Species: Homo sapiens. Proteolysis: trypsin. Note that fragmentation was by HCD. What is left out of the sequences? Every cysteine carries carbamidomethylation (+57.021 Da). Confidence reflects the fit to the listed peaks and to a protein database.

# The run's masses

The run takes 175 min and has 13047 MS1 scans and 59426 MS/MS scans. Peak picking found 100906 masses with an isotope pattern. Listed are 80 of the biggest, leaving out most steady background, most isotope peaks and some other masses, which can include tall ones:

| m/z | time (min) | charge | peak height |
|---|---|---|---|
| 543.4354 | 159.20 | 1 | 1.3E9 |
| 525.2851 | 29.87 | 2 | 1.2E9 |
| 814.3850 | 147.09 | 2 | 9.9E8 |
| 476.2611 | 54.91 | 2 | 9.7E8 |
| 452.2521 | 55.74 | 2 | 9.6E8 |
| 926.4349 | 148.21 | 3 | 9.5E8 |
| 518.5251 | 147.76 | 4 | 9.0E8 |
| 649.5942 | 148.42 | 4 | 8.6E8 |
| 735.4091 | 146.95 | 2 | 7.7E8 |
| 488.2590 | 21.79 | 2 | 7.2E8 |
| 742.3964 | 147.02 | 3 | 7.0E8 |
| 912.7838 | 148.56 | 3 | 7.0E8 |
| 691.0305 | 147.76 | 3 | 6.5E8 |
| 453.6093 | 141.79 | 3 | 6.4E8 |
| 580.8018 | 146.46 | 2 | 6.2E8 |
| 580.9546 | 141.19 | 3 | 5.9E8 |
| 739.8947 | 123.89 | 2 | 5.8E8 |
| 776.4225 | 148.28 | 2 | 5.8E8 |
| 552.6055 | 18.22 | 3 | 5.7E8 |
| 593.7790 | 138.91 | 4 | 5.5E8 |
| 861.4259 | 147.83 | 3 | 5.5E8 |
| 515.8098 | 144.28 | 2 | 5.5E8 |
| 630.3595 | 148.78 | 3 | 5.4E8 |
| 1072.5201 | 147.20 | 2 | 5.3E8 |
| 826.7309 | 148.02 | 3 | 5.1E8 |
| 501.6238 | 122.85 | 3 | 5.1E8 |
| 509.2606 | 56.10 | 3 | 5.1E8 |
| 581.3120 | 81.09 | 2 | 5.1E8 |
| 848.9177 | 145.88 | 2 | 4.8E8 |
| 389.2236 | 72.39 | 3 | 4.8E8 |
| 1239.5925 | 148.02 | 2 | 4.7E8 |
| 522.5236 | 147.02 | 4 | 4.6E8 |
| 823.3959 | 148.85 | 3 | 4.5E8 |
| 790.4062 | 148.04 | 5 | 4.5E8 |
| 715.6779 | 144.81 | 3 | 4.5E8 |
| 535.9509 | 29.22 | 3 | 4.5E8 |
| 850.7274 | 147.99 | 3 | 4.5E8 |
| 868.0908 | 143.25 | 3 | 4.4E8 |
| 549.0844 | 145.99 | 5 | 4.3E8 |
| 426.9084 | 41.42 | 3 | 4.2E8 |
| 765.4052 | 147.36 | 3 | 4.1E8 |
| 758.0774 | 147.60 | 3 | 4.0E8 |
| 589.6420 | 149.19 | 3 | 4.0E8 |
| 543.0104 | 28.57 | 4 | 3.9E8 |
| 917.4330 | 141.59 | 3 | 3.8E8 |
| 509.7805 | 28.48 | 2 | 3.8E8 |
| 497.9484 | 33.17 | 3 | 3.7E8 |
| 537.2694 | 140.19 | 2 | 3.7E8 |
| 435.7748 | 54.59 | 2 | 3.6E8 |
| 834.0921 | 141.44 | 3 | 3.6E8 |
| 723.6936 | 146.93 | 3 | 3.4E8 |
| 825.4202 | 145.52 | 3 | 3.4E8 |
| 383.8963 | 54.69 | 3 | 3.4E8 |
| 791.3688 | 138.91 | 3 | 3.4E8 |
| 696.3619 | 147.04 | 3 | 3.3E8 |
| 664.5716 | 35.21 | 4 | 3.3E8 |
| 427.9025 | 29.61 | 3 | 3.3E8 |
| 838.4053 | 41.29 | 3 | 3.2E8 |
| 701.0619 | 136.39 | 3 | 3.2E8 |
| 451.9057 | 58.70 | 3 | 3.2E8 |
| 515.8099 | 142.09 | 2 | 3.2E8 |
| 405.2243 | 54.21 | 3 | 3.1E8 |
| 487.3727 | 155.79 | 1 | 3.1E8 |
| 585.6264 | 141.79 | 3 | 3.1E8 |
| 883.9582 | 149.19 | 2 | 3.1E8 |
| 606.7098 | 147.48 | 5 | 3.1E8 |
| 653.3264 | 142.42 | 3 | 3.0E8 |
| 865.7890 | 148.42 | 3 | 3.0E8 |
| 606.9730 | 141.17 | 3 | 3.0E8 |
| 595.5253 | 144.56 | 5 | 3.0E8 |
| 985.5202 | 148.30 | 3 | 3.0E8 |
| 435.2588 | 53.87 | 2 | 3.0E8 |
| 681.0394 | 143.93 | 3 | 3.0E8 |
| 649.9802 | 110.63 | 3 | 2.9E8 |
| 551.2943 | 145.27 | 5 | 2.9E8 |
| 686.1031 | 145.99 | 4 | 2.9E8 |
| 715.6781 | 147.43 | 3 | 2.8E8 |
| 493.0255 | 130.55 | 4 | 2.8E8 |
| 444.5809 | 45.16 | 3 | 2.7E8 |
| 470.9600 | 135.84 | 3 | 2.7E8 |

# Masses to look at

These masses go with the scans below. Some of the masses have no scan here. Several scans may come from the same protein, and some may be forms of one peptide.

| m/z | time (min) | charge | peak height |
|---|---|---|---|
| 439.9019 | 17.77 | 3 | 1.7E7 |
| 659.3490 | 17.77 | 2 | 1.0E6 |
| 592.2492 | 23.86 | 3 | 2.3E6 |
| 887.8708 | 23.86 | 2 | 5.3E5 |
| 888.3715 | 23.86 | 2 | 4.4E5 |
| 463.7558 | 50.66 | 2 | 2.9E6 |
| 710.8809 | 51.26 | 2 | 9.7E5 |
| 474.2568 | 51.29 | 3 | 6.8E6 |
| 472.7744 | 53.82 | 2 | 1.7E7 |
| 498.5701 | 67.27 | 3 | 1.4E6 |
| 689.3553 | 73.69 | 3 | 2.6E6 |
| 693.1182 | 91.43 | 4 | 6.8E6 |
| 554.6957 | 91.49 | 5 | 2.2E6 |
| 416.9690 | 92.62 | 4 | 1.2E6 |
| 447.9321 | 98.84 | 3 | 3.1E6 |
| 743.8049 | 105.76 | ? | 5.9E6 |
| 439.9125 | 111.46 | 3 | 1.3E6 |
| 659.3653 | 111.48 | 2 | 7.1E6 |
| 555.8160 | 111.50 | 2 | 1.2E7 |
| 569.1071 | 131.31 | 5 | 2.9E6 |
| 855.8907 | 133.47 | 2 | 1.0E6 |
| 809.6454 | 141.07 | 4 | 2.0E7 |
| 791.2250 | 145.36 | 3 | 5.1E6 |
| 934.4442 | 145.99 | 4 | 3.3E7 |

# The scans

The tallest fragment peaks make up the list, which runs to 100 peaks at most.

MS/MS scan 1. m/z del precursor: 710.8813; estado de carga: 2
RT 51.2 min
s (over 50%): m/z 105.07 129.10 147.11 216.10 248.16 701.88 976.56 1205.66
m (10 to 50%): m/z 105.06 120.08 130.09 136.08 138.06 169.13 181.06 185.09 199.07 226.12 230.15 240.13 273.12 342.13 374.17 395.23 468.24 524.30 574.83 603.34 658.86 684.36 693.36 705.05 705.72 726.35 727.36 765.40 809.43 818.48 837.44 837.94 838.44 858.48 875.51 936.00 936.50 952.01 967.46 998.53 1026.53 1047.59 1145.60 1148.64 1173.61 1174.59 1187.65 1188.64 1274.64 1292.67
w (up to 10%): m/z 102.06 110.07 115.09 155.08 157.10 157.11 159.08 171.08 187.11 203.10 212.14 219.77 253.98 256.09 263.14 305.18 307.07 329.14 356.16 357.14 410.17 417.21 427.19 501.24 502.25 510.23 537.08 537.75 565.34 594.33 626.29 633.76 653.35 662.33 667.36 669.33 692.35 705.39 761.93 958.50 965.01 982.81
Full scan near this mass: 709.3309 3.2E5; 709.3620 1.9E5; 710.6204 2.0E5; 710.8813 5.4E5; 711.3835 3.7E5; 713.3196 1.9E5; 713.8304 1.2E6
Ion assignments: y1 +K = 147.11 | y2 +T = 248.16 | y3 +F = 395.23 | y5 +GI = 565.34 | y7 +PR = 818.48 | y8 +G = 875.51 | y9 +T = 976.56 | y10 +A = 1047.59 | y10++ = 524.30 | y11 +T = 1148.64 | y11++ = 574.83 | y12 +G = 1205.66 | y12++ = 603.34 | y13++ +Q = 667.36 | b2 +SQ = 216.10 | b3 +G = 273.12 | b4 +T = 374.17 | b11 = 1026.53 | b12 +F = 1173.61 | b13 +T = 1274.64 | y1-H2O = 129.10 | y1-NH3 = 130.09 | y2-H2O = 230.15 | y8-NH3 = 858.48 | y12-H2O = 1187.65 | y12-NH3 = 1188.64 | y12-H2O++ = 594.33 | y13-NH3++ = 658.86 | b2-NH3 = 199.07 | b3-NH3 = 256.09 | b4-H2O = 356.16 | b4-NH3 = 357.14 | b5-H2O = 427.19 | a11 = 998.53 | a12 = 1145.60 | precursor-H2O++ = 701.88 | GP internal = 155.08 | GT internal = 159.08 | imm. F = 120.08
Peptide: SQGTATGPRGIFTK - high
Source protein: Pyruvate dehydrogenase protein X component, mitochondrial (PDHX, O00330)

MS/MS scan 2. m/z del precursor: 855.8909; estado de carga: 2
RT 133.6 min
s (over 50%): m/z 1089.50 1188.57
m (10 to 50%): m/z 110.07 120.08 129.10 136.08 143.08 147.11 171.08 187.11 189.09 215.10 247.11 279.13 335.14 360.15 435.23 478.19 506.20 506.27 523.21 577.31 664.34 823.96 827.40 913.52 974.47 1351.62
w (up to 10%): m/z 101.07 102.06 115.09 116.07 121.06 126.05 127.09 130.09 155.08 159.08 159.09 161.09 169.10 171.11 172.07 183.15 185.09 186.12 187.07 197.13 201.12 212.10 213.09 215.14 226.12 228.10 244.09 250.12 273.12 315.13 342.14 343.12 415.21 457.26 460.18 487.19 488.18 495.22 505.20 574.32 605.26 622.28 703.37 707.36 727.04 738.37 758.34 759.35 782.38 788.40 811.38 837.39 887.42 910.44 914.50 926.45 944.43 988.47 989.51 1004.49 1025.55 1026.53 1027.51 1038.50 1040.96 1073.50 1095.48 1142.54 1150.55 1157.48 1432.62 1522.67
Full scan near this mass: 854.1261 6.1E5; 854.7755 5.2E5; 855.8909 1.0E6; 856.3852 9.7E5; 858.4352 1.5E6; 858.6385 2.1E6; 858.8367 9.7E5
Ion assignments: y2 +PY = 279.13 | y3 +R = 435.23 | y4 +A = 506.27 | y5 +A = 577.31 | y6 +S = 664.34 | y7 +Y = 827.40 | y8 +F = 974.47 | y9 +D = 1089.50 | y10 +V = 1188.57 | y11 +Y = 1351.62 | y13 +GN = 1522.67 | b2 +ST = 189.09 | b4 +GN = 360.15 | b5 +Y = 523.21 | b6 +V = 622.28 | b2-H2O = 171.08 | b3-H2O = 228.10 | b4-H2O = 342.14 | b4-NH3 = 343.12 | b5-H2O = 505.20 | b6-NH3 = 605.26 | a2 = 161.09 | a5 = 495.22 | AA-CO internal = 115.09 | AA internal = 143.08 | TG internal = 159.08 | GN internal = 172.07 | VD-CO internal = 187.11 | VD internal = 215.10 | TGN internal = 273.12 | GNY internal = 335.14 | imm. F = 120.08 | imm. Y = 136.08
Peptide: STGNYVDFYSAARPY - high
Source protein: Catenin delta-2 (CTNND2, Q9UQB3)

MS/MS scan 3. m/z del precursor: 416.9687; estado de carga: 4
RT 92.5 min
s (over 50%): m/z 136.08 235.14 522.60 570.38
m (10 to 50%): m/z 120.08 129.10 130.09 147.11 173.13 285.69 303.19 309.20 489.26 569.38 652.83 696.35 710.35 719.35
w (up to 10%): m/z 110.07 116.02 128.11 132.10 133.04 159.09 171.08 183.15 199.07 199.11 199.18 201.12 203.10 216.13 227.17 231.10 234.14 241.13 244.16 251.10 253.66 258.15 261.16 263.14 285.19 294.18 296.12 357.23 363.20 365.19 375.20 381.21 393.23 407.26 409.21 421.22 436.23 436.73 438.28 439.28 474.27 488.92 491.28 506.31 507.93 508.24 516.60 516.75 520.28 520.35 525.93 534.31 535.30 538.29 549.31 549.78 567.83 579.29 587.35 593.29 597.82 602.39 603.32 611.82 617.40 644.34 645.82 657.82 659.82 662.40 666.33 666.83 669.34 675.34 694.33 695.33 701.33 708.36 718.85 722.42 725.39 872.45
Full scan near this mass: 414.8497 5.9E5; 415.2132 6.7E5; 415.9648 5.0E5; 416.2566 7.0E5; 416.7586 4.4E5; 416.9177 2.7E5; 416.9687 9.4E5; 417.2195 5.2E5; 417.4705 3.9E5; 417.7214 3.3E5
Ion assignments: y1 +K = 147.11 | y2 +S = 234.14 | y3 +F = 381.21 | y6 +TRS = 725.39 | y6++ = 363.20 | y7 +F = 872.45 | y7++ = 436.73 | y8++ +C = 516.75 | y11+++ +RYL = 488.92 | y12+++ +T = 522.60 | b2 +VT = 201.12 | b3 +R = 357.23 | b4 +Y = 520.28 | y1-H2O = 129.10 | y1-NH3 = 130.09 | y2-H2O = 216.13 | y6-NH3 = 708.36 | y10-H2O++ = 645.82 | a2 = 173.13 | TRY internal = 421.22 | imm. F = 120.08 | imm. C(cam) = 133.04 | imm. Y = 136.08
Peptide: VTRYLCFTRSFSK - high
Source protein: Multivesicular body subunit 12B (MVB12B, Q9H7P6)
Likely also present: NLHALILVNNK [z=3] - b3 = 365.19 | y3 = 375.20 | b4 = 436.23 | y4 = 474.27 | b5 = 549.31 | y5 = 587.35 | b6 = 662.40

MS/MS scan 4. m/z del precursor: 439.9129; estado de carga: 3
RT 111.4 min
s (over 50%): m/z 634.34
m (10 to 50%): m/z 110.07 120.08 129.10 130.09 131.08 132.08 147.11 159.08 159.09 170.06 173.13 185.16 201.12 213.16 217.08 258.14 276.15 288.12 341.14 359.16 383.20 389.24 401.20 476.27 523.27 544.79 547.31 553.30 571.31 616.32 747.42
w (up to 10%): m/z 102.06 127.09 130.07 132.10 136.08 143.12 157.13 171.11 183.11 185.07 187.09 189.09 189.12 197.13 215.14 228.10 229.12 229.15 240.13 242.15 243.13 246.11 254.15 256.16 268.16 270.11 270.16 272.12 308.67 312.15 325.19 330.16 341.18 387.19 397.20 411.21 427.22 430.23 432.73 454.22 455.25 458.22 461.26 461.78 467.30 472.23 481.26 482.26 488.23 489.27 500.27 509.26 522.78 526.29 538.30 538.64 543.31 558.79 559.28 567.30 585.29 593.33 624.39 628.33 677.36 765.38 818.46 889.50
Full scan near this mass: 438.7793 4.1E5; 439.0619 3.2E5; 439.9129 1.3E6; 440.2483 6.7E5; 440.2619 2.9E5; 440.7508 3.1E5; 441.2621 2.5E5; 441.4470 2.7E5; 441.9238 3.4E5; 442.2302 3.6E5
Ion assignments: y1 +K = 147.11 | y2 +E = 276.15 | y3 +L = 389.24 | y4 +S = 476.27 | y5 +A = 547.31 | y6 +S = 634.34 | y7 +I = 747.42 | y8 +A = 818.46 | y9 +A = 889.50 | b2 +VL = 213.16 | b5 +SEA = 500.27 | b6 +A = 571.31 | y1-H2O = 129.10 | y1-NH3 = 130.09 | y2-H2O = 258.14 | y6-H2O++ = 308.67 | b5-H2O = 482.26 | a2 = 185.16 | a6 = 543.31 | SAS-H2O internal = 228.10 | SAS internal = 246.11 | AAI internal = 256.16 | SEA-H2O internal = 270.11 | EAA internal = 272.12 | SEA internal = 288.12 | LSE-H2O internal = 312.15 | LSE internal = 330.16 | SEAA internal = 359.16 | LSEA internal = 401.20 | imm. E = 102.06
Peptide: VLSEAAISASLEK - high
Source protein: Fatty acid CoA ligase Acsl3 (ACSL3, O95573)

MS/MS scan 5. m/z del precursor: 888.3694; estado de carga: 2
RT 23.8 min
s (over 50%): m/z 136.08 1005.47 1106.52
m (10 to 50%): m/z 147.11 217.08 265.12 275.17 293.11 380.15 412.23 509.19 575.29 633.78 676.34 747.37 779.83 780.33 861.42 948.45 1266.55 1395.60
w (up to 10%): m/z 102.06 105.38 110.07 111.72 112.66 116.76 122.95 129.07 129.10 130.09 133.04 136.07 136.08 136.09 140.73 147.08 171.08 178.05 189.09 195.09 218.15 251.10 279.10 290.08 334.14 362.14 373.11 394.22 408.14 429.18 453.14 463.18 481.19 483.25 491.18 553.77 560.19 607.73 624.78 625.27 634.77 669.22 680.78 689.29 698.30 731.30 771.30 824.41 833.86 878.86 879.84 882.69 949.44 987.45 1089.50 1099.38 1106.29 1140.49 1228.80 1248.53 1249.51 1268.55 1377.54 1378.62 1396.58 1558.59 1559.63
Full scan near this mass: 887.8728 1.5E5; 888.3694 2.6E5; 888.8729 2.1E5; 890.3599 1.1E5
Ion assignments: y1 +K = 147.11 | y2 +A = 218.15 | y3 +G = 275.17 | y4 +H = 412.23 | y5 +Y = 575.29 | y6 +T = 676.34 | y7 +A = 747.37 | y8 +N = 861.42 | y9 +S = 948.45 | y10 +G = 1005.47 | y11 +T = 1106.52 | y11++ = 553.77 | y12 +C = 1266.55 | y12++ = 633.78 | y13 +E = 1395.60 | y13++ = 698.30 | y14++ +Y = 779.83 | b2 +TD = 217.08 | b3 +Y = 380.15 | b4 +E = 509.19 | b5 +C = 669.22 | y1-H2O = 129.10 | y1-NH3 = 130.09 | y4-H2O = 394.22 | y11-NH3 = 1089.50 | y12-H2O = 1248.53 | y12-H2O++ = 624.78 | y12-NH3++ = 625.27 | y13-H2O++ = 689.29 | b3-H2O = 362.14 | b4-H2O = 491.18 | a2 = 189.09 | a4 = 481.19 | precursor-H2O++ = 878.86 | GA internal = 129.07 | HG internal = 195.09 | DY-CO internal = 251.10 | TY internal = 265.12 | DY internal = 279.10 | EC internal = 290.08 | YE internal = 293.11 | DYE internal = 408.14 | imm. E = 102.06 | imm. H = 110.07 | imm. C(cam) = 133.04 | imm. Y = 136.08 | y14++ 13C = 780.33
Peptide: TDYECTGSNATYHGAK via the M+1 peak - high
Source protein: Catenin delta-2 (CTNND2, Q9UQB3)

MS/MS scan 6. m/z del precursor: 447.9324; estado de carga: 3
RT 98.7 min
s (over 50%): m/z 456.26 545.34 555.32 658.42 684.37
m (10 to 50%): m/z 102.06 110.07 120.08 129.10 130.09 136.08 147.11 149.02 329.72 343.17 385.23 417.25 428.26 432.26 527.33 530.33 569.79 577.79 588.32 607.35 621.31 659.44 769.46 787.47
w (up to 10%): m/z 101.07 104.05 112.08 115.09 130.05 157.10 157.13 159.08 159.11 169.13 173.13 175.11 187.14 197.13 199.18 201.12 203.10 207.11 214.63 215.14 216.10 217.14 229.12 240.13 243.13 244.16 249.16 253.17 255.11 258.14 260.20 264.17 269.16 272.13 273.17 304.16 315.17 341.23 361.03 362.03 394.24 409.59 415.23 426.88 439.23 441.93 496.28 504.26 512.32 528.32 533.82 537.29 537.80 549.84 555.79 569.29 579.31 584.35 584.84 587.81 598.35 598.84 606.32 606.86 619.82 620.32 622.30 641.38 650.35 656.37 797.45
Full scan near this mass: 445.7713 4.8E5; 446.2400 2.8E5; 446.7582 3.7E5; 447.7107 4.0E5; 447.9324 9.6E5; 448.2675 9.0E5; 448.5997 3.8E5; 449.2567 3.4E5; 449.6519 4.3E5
Ion assignments: y1 +K = 147.11 | y3 +RE = 432.26 | y4 +L = 545.34 | y4++ = 273.17 | y5 +L = 658.42 | y5++ = 329.72 | y6 +E = 787.47 | y6++ = 394.24 | y10+++ = 409.59 | b2 +DR = 272.13 | b3 +A = 343.17 | b4 +L = 456.26 | b5 +V = 555.32 | b6 +E = 684.37 | b7 +L = 797.45 | b9++ +LR = 533.82 | b10++ +E = 598.35 | y1-H2O = 129.10 | y1-NH3 = 130.09 | y2-H2O = 258.14 | y3-NH3 = 415.23 | y4-H2O = 527.33 | y4-H2O++ = 264.17 | y6-H2O = 769.46 | y6-H2O++ = 385.23 | b2-NH3 = 255.11 | b4-NH3 = 439.23 | b5-H2O++ = 269.16 | a3 = 315.17 | a4 = 428.26 | a6 = 656.37 | precursor-H2O+++ = 441.93 | VE-CO internal = 201.12 | EL-CO internal = 215.14 | VE internal = 229.12 | EL internal = 243.13 | RAL internal = 341.23 | ELLR internal = 512.32 | imm. E = 102.06
Peptide: DRALVELLREK - high
Source protein: Rho guanine nucleotide exchange factor 2 (ARHGEF2, Q92974)

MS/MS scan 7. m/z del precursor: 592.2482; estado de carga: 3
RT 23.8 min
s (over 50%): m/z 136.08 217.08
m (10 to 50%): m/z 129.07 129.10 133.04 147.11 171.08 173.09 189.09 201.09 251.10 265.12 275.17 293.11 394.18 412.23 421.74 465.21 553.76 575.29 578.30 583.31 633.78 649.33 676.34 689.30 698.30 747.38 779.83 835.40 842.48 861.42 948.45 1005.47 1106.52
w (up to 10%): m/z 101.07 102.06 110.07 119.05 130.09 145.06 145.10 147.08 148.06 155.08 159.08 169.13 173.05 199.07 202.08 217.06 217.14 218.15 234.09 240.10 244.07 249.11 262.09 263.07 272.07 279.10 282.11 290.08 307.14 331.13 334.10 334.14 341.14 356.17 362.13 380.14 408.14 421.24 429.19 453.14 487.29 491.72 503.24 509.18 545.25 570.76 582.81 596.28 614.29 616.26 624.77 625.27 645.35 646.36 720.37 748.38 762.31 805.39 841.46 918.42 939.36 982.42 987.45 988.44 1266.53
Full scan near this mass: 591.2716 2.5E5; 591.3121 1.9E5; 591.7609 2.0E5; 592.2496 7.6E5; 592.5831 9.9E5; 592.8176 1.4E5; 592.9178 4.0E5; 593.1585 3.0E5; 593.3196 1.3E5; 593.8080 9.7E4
Ion assignments: y1 +K = 147.11 | y2 +A = 218.15 | y3 +G = 275.17 | y4 +H = 412.23 | y5 +Y = 575.29 | y6 +T = 676.34 | y7 +A = 747.38 | y8 +N = 861.42 | y9 +S = 948.45 | y10 +G = 1005.47 | y10++ = 503.24 | y11 +T = 1106.52 | y11++ = 553.76 | y12++ +C = 633.78 | y13++ +E = 698.30 | y14++ +Y = 779.83 | b2 +TD = 217.08 | b3 +Y = 380.14 | b4 +E = 509.18 | y1-H2O = 129.10 | y1-NH3 = 130.09 | y10-NH3 = 988.44 | y11-NH3++ = 545.25 | y12-H2O++ = 624.77 | y12-NH3++ = 625.27 | y13-H2O++ = 689.30 | b2-H2O = 199.07 | b3-H2O = 362.13 | a2 = 189.09 | GA-CO internal = 101.07 | GA internal = 129.07 | GS internal = 145.06 | AT-CO internal = 145.10 | AT-H2O internal = 155.08 | TG internal = 159.08 | AT internal = 173.09 | SN internal = 202.08 | CT-CO internal = 234.09 | CT-H2O internal = 244.07 | DY-CO internal = 251.10 | CT internal = 262.09 | TY internal = 265.12 | EC-H2O internal = 272.07 | DY internal = 279.10 | EC internal = 290.08 | YE internal = 293.11 | DYE internal = 408.14 | YHGA internal = 429.19 | YEC internal = 453.14 | imm. E = 102.06 | imm. H = 110.07 | imm. C(cam) = 133.04 | imm. Y = 136.08
Peptide: TDYECTGSNATYHGAK - high
Source protein: Catenin delta-2 (CTNND2, Q9UQB3)
Likely also present: AEM[Oxidation]DAAIASCK [z=2] - b2 = 201.09 | y2 = 307.14 | y3 = 394.18 | y4 = 465.21 | y5 = 578.30 | y6 = 649.33 | y7 = 720.37 | y8 = 835.40

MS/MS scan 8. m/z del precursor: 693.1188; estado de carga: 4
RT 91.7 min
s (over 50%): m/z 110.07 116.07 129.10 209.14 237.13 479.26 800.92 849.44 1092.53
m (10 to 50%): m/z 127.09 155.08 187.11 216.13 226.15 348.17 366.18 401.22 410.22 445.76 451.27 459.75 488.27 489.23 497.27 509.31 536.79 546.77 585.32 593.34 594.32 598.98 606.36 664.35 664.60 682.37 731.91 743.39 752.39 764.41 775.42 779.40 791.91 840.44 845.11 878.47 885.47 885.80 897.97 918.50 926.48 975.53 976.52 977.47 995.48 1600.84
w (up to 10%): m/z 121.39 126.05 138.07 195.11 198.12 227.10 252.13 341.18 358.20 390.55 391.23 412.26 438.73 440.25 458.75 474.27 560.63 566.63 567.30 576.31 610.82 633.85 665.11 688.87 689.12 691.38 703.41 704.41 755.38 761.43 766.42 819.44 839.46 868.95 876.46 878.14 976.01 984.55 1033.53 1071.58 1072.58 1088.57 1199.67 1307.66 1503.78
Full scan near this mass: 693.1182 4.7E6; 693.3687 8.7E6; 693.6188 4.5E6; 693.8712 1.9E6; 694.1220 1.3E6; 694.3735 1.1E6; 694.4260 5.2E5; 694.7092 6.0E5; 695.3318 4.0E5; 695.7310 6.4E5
Ion assignments: y1 +P = 116.07 | y7 = 779.40 | y9 +SE = 995.48 | y10 +P = 1092.53 | y10++ = 546.77 | y11++ +K = 610.82 | y12 +S = 1307.66 | y14 +PV = 1503.78 | y14++ = 752.39 | y15 +P = 1600.84 | y15++ = 800.92 | y16++ +P = 849.44 | y16+++ = 566.63 | y17++ +P = 897.97 | y17+++ = 598.98 | y18++ +G = 926.48 | y19++ +V = 976.01 | y20++ +D = 1033.53 | y22+++ +PK = 764.41 | y24+++ +EI = 845.11 | y25+++ +V = 878.14 | b2 +HV = 237.13 | b3 +E = 366.18 | b4 +I = 479.26 | b5 +P = 576.31 | b6 +K = 704.41 | b7 +D = 819.44 | b7++ = 410.22 | b8 +V = 918.50 | b8++ = 459.75 | b9 +G = 975.53 | b9++ = 488.27 | b10 +P = 1072.58 | b10++ = 536.79 | b10+++ = 358.20 | b11++ +P = 585.32 | b11+++ = 390.55 | b12++ +P = 633.85 | b13++ +P = 682.37 | b14++ +V = 731.91 | b15++ +S = 775.42 | b16++ +K = 839.46 | b19+++ +PSE = 664.35 | b25+++ = 885.47 | y2-H2O = 227.10 | y9-H2O = 977.47 | y9-H2O++ = 489.23 | y14-H2O++ = 743.39 | y15-H2O++ = 791.91 | y16-H2O++ = 840.44 | y21-H2O++ = 1088.57 | b3-H2O = 348.17 | b7-H2O++ = 401.22 | b15-H2O++ = 766.42 | a2 = 209.14 | a4 = 451.27 | precursor-NH3++++ = 688.87 | GP-CO internal = 127.09 | GP internal = 155.08 | VS internal = 187.11 | PP internal = 195.11 | SK-H2O internal = 198.12 | SK internal = 216.13 | PK internal = 226.15 | GPP internal = 252.13 | PKD internal = 341.18 | PPPV internal = 391.23 | PVSK internal = 412.26 | PKDV internal = 440.25 | PKDVG internal = 497.27 | PPVSK internal = 509.31 | PKDVGP internal = 594.32 | PPPVSK internal = 606.36 | imm. H = 110.07 | precursor-NH3++++ 13C = 689.12 | y25+++ 13C = 878.47 | b25+++ 13C = 885.80 | y19++ 13C = 976.52
Peptide: HVEIPKDVGPPPPVSKPSEPRPSPEP - high
Source protein: Pyruvate dehydrogenase protein X component, mitochondrial (PDHX, O00330)

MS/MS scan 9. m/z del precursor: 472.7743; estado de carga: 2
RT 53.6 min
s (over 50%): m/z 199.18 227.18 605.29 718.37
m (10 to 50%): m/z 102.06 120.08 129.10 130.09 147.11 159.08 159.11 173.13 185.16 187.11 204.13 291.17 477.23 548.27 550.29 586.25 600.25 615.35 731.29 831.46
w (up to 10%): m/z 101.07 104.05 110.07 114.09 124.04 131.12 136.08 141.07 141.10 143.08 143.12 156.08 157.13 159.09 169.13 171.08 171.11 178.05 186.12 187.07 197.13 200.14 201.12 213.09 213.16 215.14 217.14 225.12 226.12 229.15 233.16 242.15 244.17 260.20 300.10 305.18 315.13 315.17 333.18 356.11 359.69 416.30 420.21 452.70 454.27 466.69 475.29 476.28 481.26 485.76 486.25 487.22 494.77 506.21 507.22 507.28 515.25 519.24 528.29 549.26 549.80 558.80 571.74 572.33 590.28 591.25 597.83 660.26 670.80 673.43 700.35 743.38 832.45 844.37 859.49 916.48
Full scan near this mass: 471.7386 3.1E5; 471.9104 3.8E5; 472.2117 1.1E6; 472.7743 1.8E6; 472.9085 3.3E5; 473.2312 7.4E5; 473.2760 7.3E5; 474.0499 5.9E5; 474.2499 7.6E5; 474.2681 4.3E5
Ion assignments: no assignments
Peptide: no reliable match

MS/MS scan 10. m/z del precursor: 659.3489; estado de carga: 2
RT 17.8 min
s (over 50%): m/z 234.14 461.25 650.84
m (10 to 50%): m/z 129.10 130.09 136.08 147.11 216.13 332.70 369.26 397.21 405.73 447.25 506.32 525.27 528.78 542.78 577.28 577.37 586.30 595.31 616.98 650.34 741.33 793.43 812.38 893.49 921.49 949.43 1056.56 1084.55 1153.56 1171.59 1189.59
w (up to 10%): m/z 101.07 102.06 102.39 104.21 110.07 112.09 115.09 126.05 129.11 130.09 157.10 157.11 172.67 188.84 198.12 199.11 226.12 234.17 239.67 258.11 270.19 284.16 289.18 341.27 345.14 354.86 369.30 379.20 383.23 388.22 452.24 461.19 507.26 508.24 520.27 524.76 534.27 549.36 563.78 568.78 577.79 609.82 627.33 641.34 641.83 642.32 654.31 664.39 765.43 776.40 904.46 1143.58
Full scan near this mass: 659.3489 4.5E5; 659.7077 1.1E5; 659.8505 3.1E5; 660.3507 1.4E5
Ion assignments: y1 +K = 147.11 | y2 +S = 234.14 | y3 +Y = 397.21 | y4 +Q = 525.27 | y5 +E = 654.31 | y6 +S = 741.33 | y7 +A = 812.38 | y8 +H = 949.43 | y9++ +V = 524.76 | b2 +RL = 270.19 | b3 +V = 369.26 | b4 +H = 506.32 | b5++ +A = 289.18 | b6 +S = 664.39 | b6++ = 332.70 | b7 +E = 793.43 | b8 +Q = 921.49 | b8++ = 461.25 | b9 +Y = 1084.55 | b9++ = 542.78 | b10 +S = 1171.59 | b10++ = 586.30 | y1-H2O = 129.10 | y1-NH3 = 130.09 | y2-H2O = 216.13 | y3-H2O = 379.20 | y4-H2O = 507.26 | y4-NH3 = 508.24 | y10-H2O = 1143.58 | b7-NH3 = 776.40 | b7-H2O++ = 388.22 | b8-NH3 = 904.46 | b8-H2O++ = 452.24 | b9-NH3++ = 534.27 | b10-H2O = 1153.56 | a1 = 129.11 | a3 = 341.27 | a7 = 765.43 | a8 = 893.49 | a9 = 1056.56 | precursor-H2O++ = 650.34 | precursor-NH3++ = 650.84 | EQ internal = 258.11 | SEQ internal = 345.14 | imm. Q = 101.07 | imm. E = 102.06 | imm. H = 110.07 | imm. R-NH3 = 112.09 | imm. Y = 136.08
Peptide: RLVHASEQYSK - high
Source protein: Catenin delta-2 (CTNND2, Q9UQB3)

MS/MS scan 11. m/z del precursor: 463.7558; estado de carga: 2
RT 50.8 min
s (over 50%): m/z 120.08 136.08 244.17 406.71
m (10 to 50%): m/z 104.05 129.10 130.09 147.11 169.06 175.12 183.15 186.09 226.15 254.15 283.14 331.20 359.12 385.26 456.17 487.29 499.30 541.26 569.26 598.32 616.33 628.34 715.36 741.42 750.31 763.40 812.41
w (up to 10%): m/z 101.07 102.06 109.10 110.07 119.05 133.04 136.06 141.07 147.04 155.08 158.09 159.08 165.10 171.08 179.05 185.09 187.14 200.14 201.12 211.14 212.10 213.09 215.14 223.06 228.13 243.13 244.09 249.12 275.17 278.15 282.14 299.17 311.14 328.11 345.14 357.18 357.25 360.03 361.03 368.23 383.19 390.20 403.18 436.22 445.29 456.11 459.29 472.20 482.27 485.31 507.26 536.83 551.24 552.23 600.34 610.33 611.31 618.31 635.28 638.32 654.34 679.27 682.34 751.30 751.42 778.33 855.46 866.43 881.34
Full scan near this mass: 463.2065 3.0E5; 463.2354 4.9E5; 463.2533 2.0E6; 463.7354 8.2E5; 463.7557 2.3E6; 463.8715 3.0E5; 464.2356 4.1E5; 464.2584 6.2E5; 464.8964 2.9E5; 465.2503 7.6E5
Ion assignments: y1 +R = 175.12 | y3 +PI = 385.26 | y4 +N = 499.30 | y5 +E = 628.34 | y6 +L = 741.42 | y7 +N = 855.46 | b2 +AN = 186.09 | b3 +L = 299.17 | y3-NH3 = 368.23 | y4-NH3 = 482.27 | y5-H2O = 610.33 | y5-NH3 = 611.31 | b2-NH3 = 169.06 | b3-NH3 = 282.14 | a2 = 158.09 | imm. E = 102.06
Peptide: ANLENPIR - high
Source protein: Pyruvate dehydrogenase protein X component, mitochondrial (PDHX, O00330)
Likely also present: LPDDQIPK [z=2] - y1 = 147.11 | b2 = 211.14 | y2 = 244.17 | y3 = 357.25 | y4 = 485.31 | b5 = 569.26 | y5 = 600.34 | b6 = 682.34 | y6 = 715.36 | y7 = 812.41

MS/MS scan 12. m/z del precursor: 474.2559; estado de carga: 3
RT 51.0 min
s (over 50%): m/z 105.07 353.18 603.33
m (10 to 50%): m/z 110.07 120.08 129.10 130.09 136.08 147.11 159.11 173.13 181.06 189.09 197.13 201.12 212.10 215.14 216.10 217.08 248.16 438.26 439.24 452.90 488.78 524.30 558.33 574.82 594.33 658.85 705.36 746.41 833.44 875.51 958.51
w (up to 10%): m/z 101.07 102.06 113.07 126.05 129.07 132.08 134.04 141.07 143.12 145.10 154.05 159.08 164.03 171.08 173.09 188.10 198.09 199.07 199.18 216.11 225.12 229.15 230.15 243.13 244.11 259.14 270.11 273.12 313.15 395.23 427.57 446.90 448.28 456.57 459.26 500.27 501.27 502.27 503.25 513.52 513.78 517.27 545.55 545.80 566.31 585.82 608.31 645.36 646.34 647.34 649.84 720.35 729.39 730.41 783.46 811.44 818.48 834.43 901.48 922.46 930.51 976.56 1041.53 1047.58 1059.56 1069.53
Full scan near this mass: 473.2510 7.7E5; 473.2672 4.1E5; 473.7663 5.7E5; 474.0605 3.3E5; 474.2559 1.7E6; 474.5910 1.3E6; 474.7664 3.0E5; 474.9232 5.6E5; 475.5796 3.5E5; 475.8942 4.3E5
Same neutral mass as scan 1, at another charge and at about the same time. Recurring here: scan 1's y2, y3, y7, y8, y9, y10++, y11++ and y12++.
Ion assignments: y1 +K = 147.11 | y2 +T = 248.16 | y3 +F = 395.23 | y7 = 818.48 | y8 +G = 875.51 | y8++ = 438.26 | y9 +T = 976.56 | y9++ = 488.78 | y10++ +A = 524.30 | y11++ +T = 574.82 | y12++ +G = 603.33 | b2 +SQ = 216.10 | b3 +G = 273.12 | y1-H2O = 129.10 | y1-NH3 = 130.09 | y2-H2O = 230.15 | y11-NH3++ = 566.31 | y12-H2O++ = 594.33 | y13-NH3++ = 658.85 | b2-H2O = 198.09 | b2-NH3 = 199.07 | a2 = 188.10 | imm. Q = 101.07 | imm. F = 120.08
Peptide: SQGTATGPRGIFTK - high
Source protein: Pyruvate dehydrogenase protein X component, mitochondrial (PDHX, O00330)

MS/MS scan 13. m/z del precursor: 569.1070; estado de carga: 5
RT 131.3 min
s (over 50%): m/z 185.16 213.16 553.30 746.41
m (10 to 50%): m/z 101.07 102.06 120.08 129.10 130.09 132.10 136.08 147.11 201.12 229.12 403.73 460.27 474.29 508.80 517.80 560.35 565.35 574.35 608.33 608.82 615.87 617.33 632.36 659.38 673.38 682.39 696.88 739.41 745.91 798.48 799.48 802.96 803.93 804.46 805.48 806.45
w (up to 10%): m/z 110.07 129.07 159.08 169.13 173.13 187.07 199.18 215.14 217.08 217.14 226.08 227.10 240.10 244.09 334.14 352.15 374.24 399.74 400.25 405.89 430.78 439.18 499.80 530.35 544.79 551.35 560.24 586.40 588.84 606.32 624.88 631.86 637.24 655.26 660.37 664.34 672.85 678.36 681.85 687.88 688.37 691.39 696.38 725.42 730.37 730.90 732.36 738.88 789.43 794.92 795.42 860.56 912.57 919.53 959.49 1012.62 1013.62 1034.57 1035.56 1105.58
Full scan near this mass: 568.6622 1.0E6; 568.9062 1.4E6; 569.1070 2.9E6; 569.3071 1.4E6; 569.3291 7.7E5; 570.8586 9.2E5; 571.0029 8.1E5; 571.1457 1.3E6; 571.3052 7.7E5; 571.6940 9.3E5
Ion assignments: y1 +K = 147.11 | y3 +VQ = 374.24 | y5 +ER = 659.38 | y6 +F = 806.45 | y6++ = 403.73 | y7 +I = 919.53 | y7++ = 460.27 | y8 +D = 1034.57 | y9++ +A = 553.30 | y10++ +Q = 617.33 | y11++ +E = 681.85 | y12++ +N = 738.88 | b2 +LV = 213.16 | b7 = 860.56 | b7++ = 430.78 | b8++ +S = 474.29 | b10++ +SL = 574.35 | b11++ +T = 624.88 | b12++ +D = 682.39 | b13++ +N = 739.41 | b14++ +E = 803.93 | y1-H2O = 129.10 | y1-NH3 = 130.09 | y6-NH3 = 789.43 | y9-NH3++ = 544.79 | y10-H2O++ = 608.33 | y10-NH3++ = 608.82 | y11-H2O++ = 672.85 | y12-NH3++ = 730.37 | b9-H2O++ = 508.80 | b10-H2O++ = 565.35 | b11-H2O++ = 615.87 | b12-H2O++ = 673.38 | b13-NH3++ = 730.90 | b14-H2O++ = 794.92 | b14-NH3++ = 795.42 | a2 = 185.16 | AD-CO internal = 159.08 | LS-CO internal = 173.13 | AD internal = 187.07 | LS internal = 201.12 | LT internal = 215.14 | TD internal = 217.08 | NE-H2O internal = 226.08 | DI internal = 229.12 | NE internal = 244.09 | imm. Q = 101.07 | imm. E = 102.06 | imm. H = 110.07 | imm. F = 120.08
Peptide: LVIQRHLSSLTDNEQADIFERVQK via the M+2 peak - high
Source protein: TBC1 domain family member 4 (TBC1D4, O60343)

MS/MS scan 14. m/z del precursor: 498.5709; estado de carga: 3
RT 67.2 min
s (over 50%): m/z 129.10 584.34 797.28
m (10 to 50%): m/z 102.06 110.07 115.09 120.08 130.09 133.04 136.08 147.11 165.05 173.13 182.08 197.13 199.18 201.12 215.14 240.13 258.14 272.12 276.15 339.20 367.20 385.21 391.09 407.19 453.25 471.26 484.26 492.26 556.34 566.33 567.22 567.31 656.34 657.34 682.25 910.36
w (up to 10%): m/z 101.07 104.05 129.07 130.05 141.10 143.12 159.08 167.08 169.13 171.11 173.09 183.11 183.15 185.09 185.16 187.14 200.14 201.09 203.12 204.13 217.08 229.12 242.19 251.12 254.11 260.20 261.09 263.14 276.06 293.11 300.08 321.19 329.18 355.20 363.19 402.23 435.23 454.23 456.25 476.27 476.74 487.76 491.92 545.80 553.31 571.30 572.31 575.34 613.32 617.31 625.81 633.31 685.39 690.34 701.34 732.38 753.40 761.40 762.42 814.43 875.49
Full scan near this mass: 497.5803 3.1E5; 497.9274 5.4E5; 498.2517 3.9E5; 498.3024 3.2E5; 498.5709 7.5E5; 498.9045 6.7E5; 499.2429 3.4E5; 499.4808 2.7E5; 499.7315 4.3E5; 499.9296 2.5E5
Ion assignments: y1 +K = 147.11 | y2 +E = 276.15 | y3 +M = 407.19 | y4 +C = 567.22 | y5 +D = 682.25 | y6 +D = 797.28 | y7 +I = 910.36 | b2 +KA = 200.14 | b5 +PSS = 471.26 | b6 +L = 584.34 | y1-H2O = 129.10 | y1-NH3 = 130.09 | y2-H2O = 258.14 | b2-NH3 = 183.11 | b4-NH3 = 367.20 | b5-H2O = 453.25 | b6-H2O = 566.33 | b6-NH3 = 567.31 | a6 = 556.34 | PSS-H2O internal = 254.11 | PSS internal = 272.12 | PSSL internal = 385.21 | DDC internal = 391.09 | PSSLID internal = 613.32 | imm. E = 102.06 | imm. M = 104.05 | imm. C(cam) = 133.04
Peptide: KAPSSLIDDCMEK - high
Source protein: TBC1 domain family member 4 (TBC1D4, O60343)

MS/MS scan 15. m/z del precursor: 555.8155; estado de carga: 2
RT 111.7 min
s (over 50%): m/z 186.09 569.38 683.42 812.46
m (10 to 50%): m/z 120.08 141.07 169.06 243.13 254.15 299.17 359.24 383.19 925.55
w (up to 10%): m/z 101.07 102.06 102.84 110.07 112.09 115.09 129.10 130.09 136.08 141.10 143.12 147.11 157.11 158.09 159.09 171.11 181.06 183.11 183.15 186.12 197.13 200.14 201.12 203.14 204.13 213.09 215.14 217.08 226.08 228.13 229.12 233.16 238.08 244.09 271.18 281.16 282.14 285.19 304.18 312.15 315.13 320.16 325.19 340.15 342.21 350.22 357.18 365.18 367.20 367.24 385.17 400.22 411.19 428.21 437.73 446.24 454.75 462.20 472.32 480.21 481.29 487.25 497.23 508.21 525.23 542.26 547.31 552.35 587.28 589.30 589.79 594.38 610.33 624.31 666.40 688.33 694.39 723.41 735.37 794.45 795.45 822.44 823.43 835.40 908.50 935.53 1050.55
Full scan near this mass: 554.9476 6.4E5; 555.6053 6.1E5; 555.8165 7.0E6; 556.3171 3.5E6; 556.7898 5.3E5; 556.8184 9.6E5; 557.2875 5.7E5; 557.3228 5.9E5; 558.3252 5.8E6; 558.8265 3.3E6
Compared with scan 11, the neutral mass is about 184.12 Da heavier. The peaks in common include that scan's b2 and b3. Shifted by that mass: that scan's y1 to 359.24 (y3 here), y3 to 569.38 (y5 here), y4 to 683.42 (y6 here), y5 to 812.46 (y7 here), y6 to 925.55 (y8 here).
Ion assignments: y2 +LA = 203.14 | y3 +R = 359.24 | y4 +I = 472.32 | y5 +P = 569.38 | y5++ = 285.19 | y6 +N = 683.42 | y6++ = 342.21 | y7 +E = 812.46 | y8 +L = 925.55 | b2 +AN = 186.09 | b3 +L = 299.17 | b4 +E = 428.21 | b5 +N = 542.26 | b8++ +PIR = 454.75 | y5-NH3 = 552.35 | y6-NH3 = 666.40 | y7-H2O = 794.45 | b2-NH3 = 169.06 | b3-H2O = 281.16 | b3-NH3 = 282.14 | b4-NH3 = 411.19 | b5-NH3 = 525.23 | b7-NH3 = 735.37 | b8-NH3++ = 446.24 | a2 = 158.09 | a3 = 271.18 | a4 = 400.22 | precursor-NH3++ = 547.31 | NL-CO internal = 200.14 | LE-CO internal = 215.14 | EN-H2O internal = 226.08 | NL internal = 228.13 | LE internal = 243.13 | EN internal = 244.09 | NPI internal = 325.19 | NLE internal = 357.18 | PIR internal = 367.24 | NPIR internal = 481.29 | imm. E = 102.06 | imm. R-NH3 = 112.09
Peptide: ANLENPIRLA - high
Source protein: Pyruvate dehydrogenase protein X component, mitochondrial (PDHX, O00330)

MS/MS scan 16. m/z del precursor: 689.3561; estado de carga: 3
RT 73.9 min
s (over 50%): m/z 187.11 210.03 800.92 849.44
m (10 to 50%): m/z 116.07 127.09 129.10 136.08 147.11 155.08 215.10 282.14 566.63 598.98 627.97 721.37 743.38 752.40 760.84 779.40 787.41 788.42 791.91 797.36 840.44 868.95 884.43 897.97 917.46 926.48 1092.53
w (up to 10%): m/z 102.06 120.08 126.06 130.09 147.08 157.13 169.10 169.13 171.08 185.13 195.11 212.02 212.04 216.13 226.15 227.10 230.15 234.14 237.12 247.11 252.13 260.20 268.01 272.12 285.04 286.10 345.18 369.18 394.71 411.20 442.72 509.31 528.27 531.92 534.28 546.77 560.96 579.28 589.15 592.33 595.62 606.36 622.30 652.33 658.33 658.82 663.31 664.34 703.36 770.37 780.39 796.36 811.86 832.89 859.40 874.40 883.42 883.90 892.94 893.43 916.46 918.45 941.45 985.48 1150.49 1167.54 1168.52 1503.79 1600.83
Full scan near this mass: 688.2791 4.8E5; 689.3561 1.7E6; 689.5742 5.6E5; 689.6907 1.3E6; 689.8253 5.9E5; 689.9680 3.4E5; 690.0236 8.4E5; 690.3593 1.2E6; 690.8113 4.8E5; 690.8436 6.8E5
Relative to scan 8, the neutral mass is about 703.40 Da lighter. The peaks in common include scan 8's y14, y14++, y15, y15++, y16++, y17++, y17+++ and y18++. Shifted by that mass: that scan's b8 to 215.10 (b2 here), b9 to 272.12 (b3 here), b10 to 369.18 (b4 here).
Ion assignments: y1 +P = 116.07 | y7 = 779.40 | y10 +PSE = 1092.53 | y10++ = 546.77 | y14 = 1503.79 | y14++ = 752.40 | y15 +P = 1600.83 | y15++ = 800.92 | y16++ +P = 849.44 | y17++ +P = 897.97 | y17+++ = 598.98 | y18++ +G = 926.48 | b2 +DV = 215.10 | b3 +G = 272.12 | b4 +P = 369.18 | y2-H2O = 227.10 | y6-H2O = 664.34 | y14-H2O++ = 743.38 | y15-H2O++ = 791.91 | y16-H2O++ = 840.44 | a2 = 187.11 | GPP internal = 252.13 | PSP internal = 282.14 | PPVSK internal = 509.31 | PPPVSK internal = 606.36 | imm. E = 102.06
Peptide: DVGPPPPVSKPSEPRPSPEP - fairly high
Source protein: Pyruvate dehydrogenase protein X component, mitochondrial (PDHX, O00330)

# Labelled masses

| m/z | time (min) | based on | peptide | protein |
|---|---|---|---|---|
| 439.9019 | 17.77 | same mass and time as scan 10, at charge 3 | RLVHASEQYSK | CTNND2 |
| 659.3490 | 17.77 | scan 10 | RLVHASEQYSK | CTNND2 |
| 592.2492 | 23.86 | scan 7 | TDYECTGSNATYHGAK | CTNND2 |
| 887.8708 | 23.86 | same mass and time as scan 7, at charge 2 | TDYECTGSNATYHGAK | CTNND2 |
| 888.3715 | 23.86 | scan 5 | TDYECTGSNATYHGAK via the M+1 peak | CTNND2 |
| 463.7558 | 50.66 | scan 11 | ANLENPIR | PDHX |
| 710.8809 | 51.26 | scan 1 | SQGTATGPRGIFTK | PDHX |
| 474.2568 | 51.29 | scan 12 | SQGTATGPRGIFTK | PDHX |
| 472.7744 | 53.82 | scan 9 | unlabelled | - |
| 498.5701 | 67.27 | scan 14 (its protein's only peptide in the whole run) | KAPSSLIDDCMEK | TBC1D4 (rests on one peptide) |
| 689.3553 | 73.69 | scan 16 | DVGPPPPVSKPSEPRPSPEP | PDHX |
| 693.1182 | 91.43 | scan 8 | HVEIPKDVGPPPPVSKPSEPRPSPEP | PDHX |
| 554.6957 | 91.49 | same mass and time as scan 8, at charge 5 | HVEIPKDVGPPPPVSKPSEPRPSPEP | PDHX |
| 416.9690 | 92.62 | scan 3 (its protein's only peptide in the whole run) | VTRYLCFTRSFSK | MVB12B (rests on one peptide) |
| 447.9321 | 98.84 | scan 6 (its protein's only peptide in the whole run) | DRALVELLREK | ARHGEF2 (rests on one peptide) |
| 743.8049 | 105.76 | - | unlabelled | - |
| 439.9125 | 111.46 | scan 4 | VLSEAAISASLEK | ACSL3 |
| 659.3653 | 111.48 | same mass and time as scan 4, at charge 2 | VLSEAAISASLEK | ACSL3 |
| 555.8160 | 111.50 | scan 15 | ANLENPIRLA | PDHX |
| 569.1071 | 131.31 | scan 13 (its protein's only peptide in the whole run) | LVIQRHLSSLTDNEQADIFERVQK via the M+2 peak | TBC1D4 (rests on one peptide) |
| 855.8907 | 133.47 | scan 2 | STGNYVDFYSAARPY | CTNND2 |
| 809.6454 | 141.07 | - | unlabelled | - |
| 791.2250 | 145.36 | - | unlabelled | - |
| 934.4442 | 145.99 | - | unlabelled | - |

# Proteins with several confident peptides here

- Scans 1, 8, 11, 12, 15 and 16: 5 peptides of Pyruvate dehydrogenase protein X component, mitochondrial (PDHX, O00330). These scans cover residues 140-165, 200-213 and 492-501 of its 501 residues.
- Scans 2, 5, 7 and 10: 3 peptides of Catenin delta-2 (CTNND2, Q9UQB3). These scans cover residues 364-374, 1088-1103 and 1193-1207 of its 1225 residues.
- Scans 13 and 14: 2 peptides of TBC1 domain family member 4 (TBC1D4, O60343). These scans cover residues 216-228 and 478-501 of its 1298 residues.